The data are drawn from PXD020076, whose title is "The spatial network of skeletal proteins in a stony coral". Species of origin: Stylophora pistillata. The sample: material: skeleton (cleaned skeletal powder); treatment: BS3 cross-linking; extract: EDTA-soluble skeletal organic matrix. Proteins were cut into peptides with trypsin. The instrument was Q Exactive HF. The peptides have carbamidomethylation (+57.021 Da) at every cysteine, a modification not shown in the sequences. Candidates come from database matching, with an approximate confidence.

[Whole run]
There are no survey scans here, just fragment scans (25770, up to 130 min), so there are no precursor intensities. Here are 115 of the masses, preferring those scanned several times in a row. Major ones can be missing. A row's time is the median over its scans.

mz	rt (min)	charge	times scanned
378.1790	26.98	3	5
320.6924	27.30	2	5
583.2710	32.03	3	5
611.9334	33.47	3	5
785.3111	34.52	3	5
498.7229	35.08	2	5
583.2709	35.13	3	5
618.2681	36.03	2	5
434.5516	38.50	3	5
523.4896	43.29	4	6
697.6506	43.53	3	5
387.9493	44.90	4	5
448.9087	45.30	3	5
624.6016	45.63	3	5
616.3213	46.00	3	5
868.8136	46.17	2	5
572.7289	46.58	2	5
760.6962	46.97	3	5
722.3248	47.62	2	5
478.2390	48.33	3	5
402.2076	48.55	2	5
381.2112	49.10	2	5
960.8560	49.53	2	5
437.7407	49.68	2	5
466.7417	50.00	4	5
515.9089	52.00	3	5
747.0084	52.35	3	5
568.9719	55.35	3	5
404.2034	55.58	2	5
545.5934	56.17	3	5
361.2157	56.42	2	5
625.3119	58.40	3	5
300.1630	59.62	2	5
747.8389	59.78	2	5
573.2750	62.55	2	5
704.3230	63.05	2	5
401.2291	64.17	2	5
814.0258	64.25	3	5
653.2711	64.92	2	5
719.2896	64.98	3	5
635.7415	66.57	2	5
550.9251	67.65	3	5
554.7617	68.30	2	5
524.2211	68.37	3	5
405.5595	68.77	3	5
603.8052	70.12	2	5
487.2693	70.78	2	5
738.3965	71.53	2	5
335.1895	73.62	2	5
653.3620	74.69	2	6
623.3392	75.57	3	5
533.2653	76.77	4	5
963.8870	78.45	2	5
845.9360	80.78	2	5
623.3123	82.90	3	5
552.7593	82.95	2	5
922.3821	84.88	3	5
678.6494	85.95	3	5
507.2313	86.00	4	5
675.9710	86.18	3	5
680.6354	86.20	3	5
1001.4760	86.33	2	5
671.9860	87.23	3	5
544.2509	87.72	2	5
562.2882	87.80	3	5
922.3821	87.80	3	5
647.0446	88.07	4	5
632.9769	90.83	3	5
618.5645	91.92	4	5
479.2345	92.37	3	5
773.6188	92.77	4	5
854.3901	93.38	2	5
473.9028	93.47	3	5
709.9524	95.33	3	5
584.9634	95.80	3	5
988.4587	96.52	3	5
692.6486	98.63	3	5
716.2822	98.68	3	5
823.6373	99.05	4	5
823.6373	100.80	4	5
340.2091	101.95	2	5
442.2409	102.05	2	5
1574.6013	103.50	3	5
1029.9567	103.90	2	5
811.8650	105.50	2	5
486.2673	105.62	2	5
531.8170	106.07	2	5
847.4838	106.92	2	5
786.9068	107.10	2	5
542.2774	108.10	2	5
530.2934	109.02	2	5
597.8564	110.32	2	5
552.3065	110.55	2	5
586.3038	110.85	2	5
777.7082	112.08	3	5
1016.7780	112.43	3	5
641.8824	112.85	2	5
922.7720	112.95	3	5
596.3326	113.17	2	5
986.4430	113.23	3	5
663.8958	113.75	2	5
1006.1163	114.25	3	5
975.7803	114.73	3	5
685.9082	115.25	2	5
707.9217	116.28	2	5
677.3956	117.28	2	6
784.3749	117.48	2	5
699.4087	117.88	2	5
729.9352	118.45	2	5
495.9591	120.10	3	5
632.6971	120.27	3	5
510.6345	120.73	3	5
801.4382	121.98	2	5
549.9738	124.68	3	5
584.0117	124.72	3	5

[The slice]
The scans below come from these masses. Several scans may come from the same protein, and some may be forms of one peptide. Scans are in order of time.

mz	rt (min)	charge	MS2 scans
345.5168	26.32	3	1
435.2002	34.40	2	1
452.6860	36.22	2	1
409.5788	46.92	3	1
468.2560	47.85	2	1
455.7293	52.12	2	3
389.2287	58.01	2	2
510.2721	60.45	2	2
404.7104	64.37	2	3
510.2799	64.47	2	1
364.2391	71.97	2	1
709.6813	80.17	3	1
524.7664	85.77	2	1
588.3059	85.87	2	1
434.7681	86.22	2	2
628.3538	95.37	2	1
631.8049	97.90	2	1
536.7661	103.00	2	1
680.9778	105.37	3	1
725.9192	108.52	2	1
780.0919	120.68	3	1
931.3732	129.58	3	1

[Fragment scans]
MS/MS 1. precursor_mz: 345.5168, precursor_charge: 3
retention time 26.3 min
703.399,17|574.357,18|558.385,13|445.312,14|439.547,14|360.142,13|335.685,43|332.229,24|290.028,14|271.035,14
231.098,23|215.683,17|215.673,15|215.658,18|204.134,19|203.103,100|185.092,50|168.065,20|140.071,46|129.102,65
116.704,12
Best candidate: TETEELKGK
Confidence in the match: secure
Could also be: none found
Annotation: 204.134: y2, 332.229: y3, 445.312: y4, 574.357: y5, 703.399: y6, 231.098: b2, 129.102: y1-H2O, 203.103: a2, 360.142: int ETE

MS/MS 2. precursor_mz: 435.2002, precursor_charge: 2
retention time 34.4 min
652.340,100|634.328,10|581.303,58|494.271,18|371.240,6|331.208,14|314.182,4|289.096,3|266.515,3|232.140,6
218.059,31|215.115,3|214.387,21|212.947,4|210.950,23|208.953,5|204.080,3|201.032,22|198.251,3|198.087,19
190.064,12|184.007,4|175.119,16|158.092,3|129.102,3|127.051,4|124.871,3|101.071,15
Best candidate: GCASYVGR
Confidence in the match: secure
Could also be: none found
Annotation: 175.119: y1, 232.140: y2, 331.208: y3, 494.271: y4, 581.303: y5, 652.340: y6, 218.059: b2, 289.096: b3, 158.092: y1-NH3, 215.115: y2-NH3, 314.182: y3-NH3, 634.328: y6-H2O, 190.064: a2

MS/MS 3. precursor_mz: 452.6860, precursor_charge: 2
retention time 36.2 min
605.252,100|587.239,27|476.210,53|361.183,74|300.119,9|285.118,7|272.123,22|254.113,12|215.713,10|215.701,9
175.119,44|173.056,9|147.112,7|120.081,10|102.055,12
Best candidate: SDPEADDR
Confidence in the match: uncertain
Could also be: none found
Annotation: 175.119: y1, 476.210: y4, 605.252: y5, 300.119: b3, 587.239: y5-H2O, 272.123: a3, 102.055: E immonium

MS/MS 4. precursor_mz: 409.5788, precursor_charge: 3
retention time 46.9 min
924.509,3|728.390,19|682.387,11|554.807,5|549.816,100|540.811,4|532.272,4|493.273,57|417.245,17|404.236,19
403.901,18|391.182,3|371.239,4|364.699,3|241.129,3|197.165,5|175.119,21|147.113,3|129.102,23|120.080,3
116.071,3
Best candidate: KLTRPVDLER
Confidence in the match: secure
Could also be: none found
Annotation: 175.119: y1, 417.245: y3, 532.272: y4, 728.390: y6, 364.699: y6^2, 493.273: y8^2, 549.816: y9^2, 540.811: y9-H2O^2, 403.901: p-NH3^3, 371.239: int LTR, 404.236: p-NH3^3 13C

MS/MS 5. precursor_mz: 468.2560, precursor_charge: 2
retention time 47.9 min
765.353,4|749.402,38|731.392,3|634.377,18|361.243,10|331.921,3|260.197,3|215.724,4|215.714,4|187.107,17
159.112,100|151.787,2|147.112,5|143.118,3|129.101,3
Best candidate: SVDSSVTLK
Confidence in the match: secure
Could also be: none found
Annotation: 147.112: y1, 260.197: y2, 361.243: y3, 634.377: y6, 749.402: y7, 187.107: b2, 129.101: y1-H2O, 731.392: y7-H2O, 159.112: a2

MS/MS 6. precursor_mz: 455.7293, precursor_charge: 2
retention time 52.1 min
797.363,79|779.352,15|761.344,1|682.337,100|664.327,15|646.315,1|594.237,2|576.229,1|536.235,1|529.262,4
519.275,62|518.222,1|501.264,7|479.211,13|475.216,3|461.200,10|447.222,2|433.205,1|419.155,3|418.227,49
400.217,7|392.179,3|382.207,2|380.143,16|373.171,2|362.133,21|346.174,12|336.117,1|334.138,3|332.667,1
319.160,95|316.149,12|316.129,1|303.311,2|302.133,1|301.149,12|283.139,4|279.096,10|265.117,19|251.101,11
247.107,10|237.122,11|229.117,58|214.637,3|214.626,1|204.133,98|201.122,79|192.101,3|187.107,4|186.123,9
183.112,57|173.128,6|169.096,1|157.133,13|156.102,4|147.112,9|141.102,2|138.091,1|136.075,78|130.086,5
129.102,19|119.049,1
Best candidate: LN[Deamidated]YTVDGK
Confidence in the match: secure
Could also be: none found
Annotation: 147.112: y1, 204.133: y2, 319.160: y3, 418.227: y4, 519.275: y5, 682.337: y6, 797.363: y7, 229.117: b2, 392.179: b3, 129.102: y1-H2O, 130.086: y1-NH3, 186.123: y2-H2O, 187.107: y2-NH3, 301.149: y3-H2O, 302.133: y3-NH3, 400.217: y4-H2O, 501.264: y5-H2O, 664.327: y6-H2O, 332.667: y6-H2O^2, 779.352: y7-H2O, 475.216: b4-H2O, 201.122: a2, 237.122: int YT-CO, 247.107: int YT-H2O, 251.101: int N[Deamidated]Y-CO, 265.117: int YT, 279.096: int N[Deamidated]Y, 316.149: int TVD, 362.133: int N[Deamidated]YT-H2O, 373.171: int TVDG, 380.143: int N[Deamidated]YT, 479.211: int N[Deamidated]YTV, 136.075: Y immonium

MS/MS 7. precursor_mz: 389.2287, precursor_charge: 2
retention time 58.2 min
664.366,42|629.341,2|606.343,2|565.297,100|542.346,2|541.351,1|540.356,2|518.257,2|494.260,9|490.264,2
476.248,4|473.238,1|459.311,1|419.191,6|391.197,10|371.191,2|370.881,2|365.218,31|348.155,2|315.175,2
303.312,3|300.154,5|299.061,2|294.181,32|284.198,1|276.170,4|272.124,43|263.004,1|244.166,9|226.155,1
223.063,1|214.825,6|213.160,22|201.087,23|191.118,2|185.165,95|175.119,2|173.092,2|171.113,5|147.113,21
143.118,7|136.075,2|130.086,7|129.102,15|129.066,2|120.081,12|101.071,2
Best candidate: IVAEAFK
Confidence in the match: probable
Could also be: none found
Annotation: 147.113: y1, 294.181: y2, 365.218: y3, 494.260: y4, 565.297: y5, 664.366: y6, 213.160: b2, 284.198: b3, 129.102: y1-H2O, 130.086: y1-NH3, 276.170: y2-H2O, 476.248: y4-H2O, 185.165: a2, 143.118: int VA-CO, 171.113: int VA, 173.092: int AE-CO, 201.087: int AE, 272.124: int AEA, 300.154: int VAE, 348.155: int EAF, 371.191: int VAEA, 419.191: int AEAF, 120.081: F immonium

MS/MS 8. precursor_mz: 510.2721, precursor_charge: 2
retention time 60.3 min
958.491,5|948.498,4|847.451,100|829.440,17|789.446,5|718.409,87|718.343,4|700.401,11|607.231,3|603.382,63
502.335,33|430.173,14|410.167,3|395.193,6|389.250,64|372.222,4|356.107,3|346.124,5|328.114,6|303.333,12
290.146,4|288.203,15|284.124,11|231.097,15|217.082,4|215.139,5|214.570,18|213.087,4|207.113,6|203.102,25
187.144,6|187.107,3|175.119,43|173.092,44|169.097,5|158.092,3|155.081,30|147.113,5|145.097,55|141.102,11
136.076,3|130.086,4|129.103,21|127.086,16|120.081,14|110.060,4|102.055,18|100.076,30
Best candidate: ATEDTITLR
Confidence in the match: secure
Could also be: none found
Annotation: 175.119: y1, 288.203: y2, 389.250: y3, 502.335: y4, 603.382: y5, 718.409: y6, 847.451: y7, 948.498: y8, 173.092: b2, 158.092: y1-NH3, 372.222: y3-NH3, 700.401: y6-H2O, 829.440: y7-H2O, 155.081: b2-H2O, 284.124: b3-H2O, 145.097: a2, 187.144: int TI-CO, 203.102: int TE-CO, 213.087: int TE-H2O, 215.139: int TI, 217.082: int DT, 231.097: int TE, 328.114: int TED-H2O, 346.124: int TED, 102.055: E immonium

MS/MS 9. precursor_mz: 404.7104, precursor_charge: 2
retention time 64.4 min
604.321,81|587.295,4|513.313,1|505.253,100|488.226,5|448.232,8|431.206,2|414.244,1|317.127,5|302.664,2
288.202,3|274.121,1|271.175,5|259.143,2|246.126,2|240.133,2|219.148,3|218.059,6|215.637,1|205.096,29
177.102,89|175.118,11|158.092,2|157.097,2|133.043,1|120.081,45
Best candidate: GFVGCIR
Confidence in the match: secure
Could also be: none found
Annotation: 175.118: y1, 288.202: y2, 448.232: y3, 505.253: y4, 604.321: y5, 302.664: y5^2, 205.096: b2, 158.092: y1-NH3, 271.175: y2-NH3, 431.206: y3-NH3, 488.226: y4-NH3, 587.295: y5-NH3, 177.102: a2, 157.097: int VG, 218.059: int GC, 246.126: int CI-CO, 274.121: int CI, 317.127: int VGC, 120.081: F immonium, 133.043: C(cam) immonium

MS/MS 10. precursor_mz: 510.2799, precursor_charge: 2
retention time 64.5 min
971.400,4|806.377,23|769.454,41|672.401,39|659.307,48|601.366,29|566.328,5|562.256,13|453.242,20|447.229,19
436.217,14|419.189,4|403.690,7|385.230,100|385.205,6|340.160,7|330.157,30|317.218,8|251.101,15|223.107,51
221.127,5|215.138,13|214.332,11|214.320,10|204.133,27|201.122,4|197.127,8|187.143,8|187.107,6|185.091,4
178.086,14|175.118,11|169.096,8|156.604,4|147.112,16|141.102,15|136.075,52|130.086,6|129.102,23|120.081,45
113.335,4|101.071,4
Best candidate: YSPAGNIIGK
Confidence in the match: secure
Could also be: none found
Annotation: 147.112: y1, 204.133: y2, 317.218: y3, 601.366: y6, 672.401: y7, 769.454: y8, 385.230: y8^2, 251.101: b2, 419.189: b4, 129.102: y1-H2O, 130.086: y1-NH3, 187.107: y2-NH3, 223.107: a2, 141.102: int PA-CO, 169.096: int PA, 185.091: int SP, 340.160: int PAGN, 453.242: int PAGNI, 566.328: int PAGNII, 136.075: Y immonium

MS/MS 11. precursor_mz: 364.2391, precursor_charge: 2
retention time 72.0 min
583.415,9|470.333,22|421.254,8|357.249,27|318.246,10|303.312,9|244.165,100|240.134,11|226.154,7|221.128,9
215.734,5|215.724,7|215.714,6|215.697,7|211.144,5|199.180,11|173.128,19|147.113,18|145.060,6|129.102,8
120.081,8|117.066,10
Best candidate: GSLILPK
Confidence in the match: secure
Could also be: none found
Annotation: 147.113: y1, 244.165: y2, 357.249: y3, 470.333: y4, 583.415: y5, 145.060: b2, 129.102: y1-H2O, 226.154: y2-H2O, 240.134: b3-H2O, 117.066: a2, 211.144: int LP

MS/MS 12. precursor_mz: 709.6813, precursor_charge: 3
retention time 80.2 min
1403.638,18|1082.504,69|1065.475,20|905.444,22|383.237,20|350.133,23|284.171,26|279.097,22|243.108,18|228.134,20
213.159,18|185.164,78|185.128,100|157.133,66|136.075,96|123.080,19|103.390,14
Best candidate: none found

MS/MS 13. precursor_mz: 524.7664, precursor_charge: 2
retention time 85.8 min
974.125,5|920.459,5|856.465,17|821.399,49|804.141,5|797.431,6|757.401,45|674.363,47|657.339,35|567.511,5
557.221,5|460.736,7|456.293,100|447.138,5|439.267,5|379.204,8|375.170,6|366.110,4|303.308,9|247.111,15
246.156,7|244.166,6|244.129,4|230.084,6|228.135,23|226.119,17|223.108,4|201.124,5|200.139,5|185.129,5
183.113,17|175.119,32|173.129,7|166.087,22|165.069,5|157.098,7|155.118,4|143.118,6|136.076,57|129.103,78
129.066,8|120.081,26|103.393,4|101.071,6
Best candidate: GAVM[Oxidation]W[Dioxidation]PLAR
Confidence in the match: probable
Could also be: none found
Annotation: 175.119: y1, 246.156: y2, 456.293: y4, 674.363: y5, 821.399: y6, 920.459: y7, 460.736: y7^2, 129.066: b2, 228.135: b3, 375.170: b4, 439.267: y4-NH3, 657.339: y5-NH3, 757.401: y6-CH4SO, 856.465: y7-CH4SO, 101.071: a2, 200.139: a3, 185.129: int LA, 247.111: int VM[Oxidation], 366.110: int M[Oxidation]W[Dioxidation]

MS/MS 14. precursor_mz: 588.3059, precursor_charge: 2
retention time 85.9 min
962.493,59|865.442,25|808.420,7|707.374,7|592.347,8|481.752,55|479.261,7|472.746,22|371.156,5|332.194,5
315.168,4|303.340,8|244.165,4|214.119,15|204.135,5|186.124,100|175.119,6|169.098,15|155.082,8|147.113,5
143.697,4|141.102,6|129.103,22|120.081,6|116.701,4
Best candidate: NVPGTN[Deamidated]LFQGK
Confidence in the match: secure
Could also be: none found
Annotation: 147.113: y1, 204.135: y2, 332.194: y3, 479.261: y4, 592.347: y5, 707.374: y6, 808.420: y7, 865.442: y8, 962.493: y9, 481.752: y9^2, 214.119: b2, 129.103: y1-H2O, 315.168: y3-NH3, 472.746: y9-H2O^2, 186.124: a2, 155.082: int PG, 371.156: int PGTN[Deamidated], 120.081: F immonium

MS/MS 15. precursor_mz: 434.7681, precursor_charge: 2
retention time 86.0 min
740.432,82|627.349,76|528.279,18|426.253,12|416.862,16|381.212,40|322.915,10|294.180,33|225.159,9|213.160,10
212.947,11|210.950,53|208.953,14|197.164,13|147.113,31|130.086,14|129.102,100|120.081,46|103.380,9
Best candidate: KLVFSFK
Confidence in the match: secure
Could also be: none found
Annotation: 147.113: y1, 294.180: y2, 381.212: y3, 528.279: y4, 627.349: y5, 740.432: y6, 129.102: y1-H2O, 130.086: y1-NH3, 225.159: b2-NH3, 426.253: p-NH3^2, 213.160: int LV, 120.081: F immonium

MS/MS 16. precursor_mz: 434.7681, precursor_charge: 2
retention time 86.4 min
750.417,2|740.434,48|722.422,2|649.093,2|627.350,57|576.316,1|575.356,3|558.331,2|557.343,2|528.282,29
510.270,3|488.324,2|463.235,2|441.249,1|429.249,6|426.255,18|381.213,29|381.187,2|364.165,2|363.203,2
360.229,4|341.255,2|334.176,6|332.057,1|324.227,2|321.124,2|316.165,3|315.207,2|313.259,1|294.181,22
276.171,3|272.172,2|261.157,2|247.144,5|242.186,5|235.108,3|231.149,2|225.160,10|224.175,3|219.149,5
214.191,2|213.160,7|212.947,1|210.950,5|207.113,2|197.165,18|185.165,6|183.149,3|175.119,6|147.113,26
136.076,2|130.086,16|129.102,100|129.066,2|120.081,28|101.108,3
The same precursor as scan 15 and at about the same time. The peaks in common include that scan's y1, y2, y3, y4, y5 and y6.
Best candidate: KLVFSFK
Confidence in the match: secure
Could also be: none found
Annotation: 147.113: y1, 294.181: y2, 381.213: y3, 528.282: y4, 627.350: y5, 740.434: y6, 242.186: b2, 341.255: b3, 488.324: b4, 575.356: b5, 722.422: b6, 129.102: y1-H2O, 130.086: y1-NH3, 276.171: y2-H2O, 363.203: y3-H2O, 510.270: y4-H2O, 224.175: b2-H2O, 225.160: b2-NH3, 324.227: b3-NH3, 557.343: b5-H2O, 558.331: b5-NH3, 101.108: a1, 214.191: a2, 313.259: a3, 426.255: p-NH3^2, 185.165: int LV-CO, 207.113: int FS-CO, 213.160: int LV, 219.149: int VF-CO, 235.108: int FS, 247.144: int VF, 316.165: int VFS-H2O, 334.176: int VFS, 360.229: int LVF, 120.081: F immonium

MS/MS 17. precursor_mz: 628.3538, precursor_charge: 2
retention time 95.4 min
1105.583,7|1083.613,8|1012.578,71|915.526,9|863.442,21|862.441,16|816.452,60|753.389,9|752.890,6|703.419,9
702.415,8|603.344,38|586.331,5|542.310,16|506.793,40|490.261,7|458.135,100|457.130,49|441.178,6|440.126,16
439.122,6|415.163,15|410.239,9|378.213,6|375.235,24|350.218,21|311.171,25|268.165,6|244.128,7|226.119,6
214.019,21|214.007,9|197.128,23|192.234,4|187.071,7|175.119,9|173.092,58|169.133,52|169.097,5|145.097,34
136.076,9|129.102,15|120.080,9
Best candidate: TAAPVNVLDISR
Confidence in the match: secure
Could also be: none found
Annotation: 175.119: y1, 375.235: y3, 490.261: y4, 603.344: y5, 702.415: y6, 816.452: y7, 915.526: y8, 1012.578: y9, 506.793: y9^2, 1083.613: y10, 542.310: y10^2, 173.092: b2, 244.128: b3, 226.119: b3-H2O, 145.097: a2, 169.097: int AP, 169.133: int PV-CO, 197.128: int PV, 268.165: int APV, 311.171: int PVN, 410.239: int PVNV

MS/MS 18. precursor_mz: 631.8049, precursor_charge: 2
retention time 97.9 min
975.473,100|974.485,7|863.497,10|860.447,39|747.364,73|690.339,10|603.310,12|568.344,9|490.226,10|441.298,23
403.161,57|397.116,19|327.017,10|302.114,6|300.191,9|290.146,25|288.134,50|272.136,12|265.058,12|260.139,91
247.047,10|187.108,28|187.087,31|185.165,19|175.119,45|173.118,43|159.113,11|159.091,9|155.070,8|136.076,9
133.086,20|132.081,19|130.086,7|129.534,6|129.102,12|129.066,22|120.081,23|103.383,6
Best candidate: TWDLGSLAEDR
Confidence in the match: secure
Could also be: none found
Annotation: 175.119: y1, 290.146: y2, 490.226: y4, 603.310: y5, 690.339: y6, 747.364: y7, 860.447: y8, 975.473: y9, 288.134: b2, 403.161: b3, 272.136: y2-H2O, 260.139: a2, 302.114: int WD, 159.091: W immonium

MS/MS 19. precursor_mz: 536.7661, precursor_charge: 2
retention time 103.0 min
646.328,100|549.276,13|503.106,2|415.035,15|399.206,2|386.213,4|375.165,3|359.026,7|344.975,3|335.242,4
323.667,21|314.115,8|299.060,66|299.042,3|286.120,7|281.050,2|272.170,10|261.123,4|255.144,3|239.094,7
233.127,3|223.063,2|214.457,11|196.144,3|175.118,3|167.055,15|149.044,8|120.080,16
Best candidate: no peptide assigned

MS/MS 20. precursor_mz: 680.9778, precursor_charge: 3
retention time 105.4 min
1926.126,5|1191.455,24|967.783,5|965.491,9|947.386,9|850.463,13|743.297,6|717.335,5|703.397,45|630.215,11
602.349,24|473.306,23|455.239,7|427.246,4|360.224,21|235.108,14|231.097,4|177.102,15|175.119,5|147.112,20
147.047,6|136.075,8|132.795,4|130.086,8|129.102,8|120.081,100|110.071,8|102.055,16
Best candidate: GFIHFDDDEDFTELGGVK
Confidence in the match: secure
Could also be: none found
Annotation: 147.112: y1, 360.224: y4, 473.306: y5, 602.349: y6, 703.397: y7, 850.463: y8, 965.491: y9, 455.239: b4, 717.335: b6, 947.386: b8, 1191.455: b10, 129.102: y1-H2O, 130.086: y1-NH3, 177.102: a2, 427.246: a4, 231.097: int TE, 102.055: E immonium, 110.071: H immonium, 120.081: F immonium

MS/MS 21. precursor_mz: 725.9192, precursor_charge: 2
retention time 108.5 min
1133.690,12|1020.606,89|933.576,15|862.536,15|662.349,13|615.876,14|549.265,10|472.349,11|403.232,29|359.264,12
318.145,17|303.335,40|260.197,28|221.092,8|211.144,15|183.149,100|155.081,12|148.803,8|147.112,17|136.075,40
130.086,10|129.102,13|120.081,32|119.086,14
Best candidate: YGPISAYQVIVLK
Confidence in the match: secure
Could also be: none found
Annotation: 147.112: y1, 260.197: y2, 359.264: y3, 472.349: y4, 862.536: y7, 933.576: y8, 1020.606: y9, 1133.690: y10, 615.876: y11^2, 221.092: b2, 318.145: b3, 129.102: y1-H2O, 130.086: y1-NH3, 155.081: int GP, 183.149: int PI-CO, 211.144: int PI, 136.075: Y immonium

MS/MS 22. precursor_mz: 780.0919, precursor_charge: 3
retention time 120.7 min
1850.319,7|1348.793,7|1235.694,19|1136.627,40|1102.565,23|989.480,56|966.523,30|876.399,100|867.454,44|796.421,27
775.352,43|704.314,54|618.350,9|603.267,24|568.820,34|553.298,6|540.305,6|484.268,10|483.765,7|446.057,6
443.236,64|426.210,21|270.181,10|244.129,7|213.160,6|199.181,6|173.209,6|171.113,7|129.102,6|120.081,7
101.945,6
Best candidate: ATLENDFVVLKKDVDGVFLSK isolated at M+1
Confidence in the match: outside chance
Could also be: ATLEN[Deamidated]DFVVLKKDVDGVFLSK, outside chance
Annotation (best match): 1235.694: y11, 618.350: y11^2, 1348.793: y12, 989.480: b9, 1102.565: b10, 129.102: y1-H2O, 120.081: F immonium

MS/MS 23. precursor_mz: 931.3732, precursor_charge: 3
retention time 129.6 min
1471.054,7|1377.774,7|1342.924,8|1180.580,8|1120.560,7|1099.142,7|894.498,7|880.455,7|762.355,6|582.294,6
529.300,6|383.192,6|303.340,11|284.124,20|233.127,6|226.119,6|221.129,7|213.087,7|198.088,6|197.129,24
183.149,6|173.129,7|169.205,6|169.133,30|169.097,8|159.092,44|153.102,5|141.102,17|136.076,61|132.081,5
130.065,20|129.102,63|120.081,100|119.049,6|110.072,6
Best candidate: no reliable match

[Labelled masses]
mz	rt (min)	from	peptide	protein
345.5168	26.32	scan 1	TETEELKGK	Lar
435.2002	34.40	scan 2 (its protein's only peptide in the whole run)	GCASYVGR	nas-15 (rests on one peptide)
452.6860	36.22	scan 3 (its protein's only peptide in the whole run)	SDPEADDR (uncertain)	DFNB31, if the peptide is right (rests on one peptide)
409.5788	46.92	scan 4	KLTRPVDLER	Uncharacterized protein (A0A2B4RHV6)
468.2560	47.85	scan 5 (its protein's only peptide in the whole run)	SVDSSVTLK	UPAR/Ly6 domain-containing protein (A0A2B4RXZ5) (rests on one peptide)
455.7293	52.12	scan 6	LN[Deamidated]YTVDGK	Cntnap2
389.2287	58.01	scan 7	IVAEAFK	MMP13
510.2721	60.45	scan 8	ATEDTITLR	Ttn
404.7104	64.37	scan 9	GFVGCIR	Cntnap2
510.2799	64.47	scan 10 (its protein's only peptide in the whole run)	YSPAGNIIGK	GLIPR2 (rests on one peptide)
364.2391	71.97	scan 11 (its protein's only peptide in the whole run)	GSLILPK	Galaxin-like repeats domain-containing protein (A0A2B4S4I5) (rests on one peptide)
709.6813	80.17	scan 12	unknown	-
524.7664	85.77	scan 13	GAVM[Oxidation]W[Dioxidation]PLAR	MMP13
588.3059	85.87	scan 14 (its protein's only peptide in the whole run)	NVPGTN[Deamidated]LFQGK	Uncharacterized protein (A0A2B4RM50) (rests on one peptide)
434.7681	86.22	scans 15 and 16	KLVFSFK	Cntnap2
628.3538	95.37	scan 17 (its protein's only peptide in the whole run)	TAAPVNVLDISR	Cad96Ca (rests on one peptide)
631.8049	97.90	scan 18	TWDLGSLAEDR	CUB domain-containing protein (A0A2B4SXD0)
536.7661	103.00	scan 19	unknown	-
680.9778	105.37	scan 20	GFIHFDDDEDFTELGGVK	MMP13
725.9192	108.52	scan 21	YGPISAYQVIVLK	Lar
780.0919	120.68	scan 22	ATLENDFVVLKKDVDGVFLSK isolated at M+1 (only a guess)	-
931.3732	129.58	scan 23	unknown	-

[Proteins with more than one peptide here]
- Scans 1 and 21: 2 peptides of Tyrosine-protein phosphatase Lar (Lar, A0A2B4RDR8). These scans cover residues 943-955 and 1034-1042 of its 1292 residues.
- Scans 6, 9, 15 and 16: 3 peptides of Contactin-associated protein-like 2 (Cntnap2, A0A2B4SVV2). These scans cover residues 770-776, 906-912 and 947-954 of its 1145 residues.
- Scans 7, 13 and 20: 3 peptides of Collagenase 3 (MMP13, A0A2B4SM34). These scans cover residues 134-140, 200-217 and 250-258 of its 291 residues.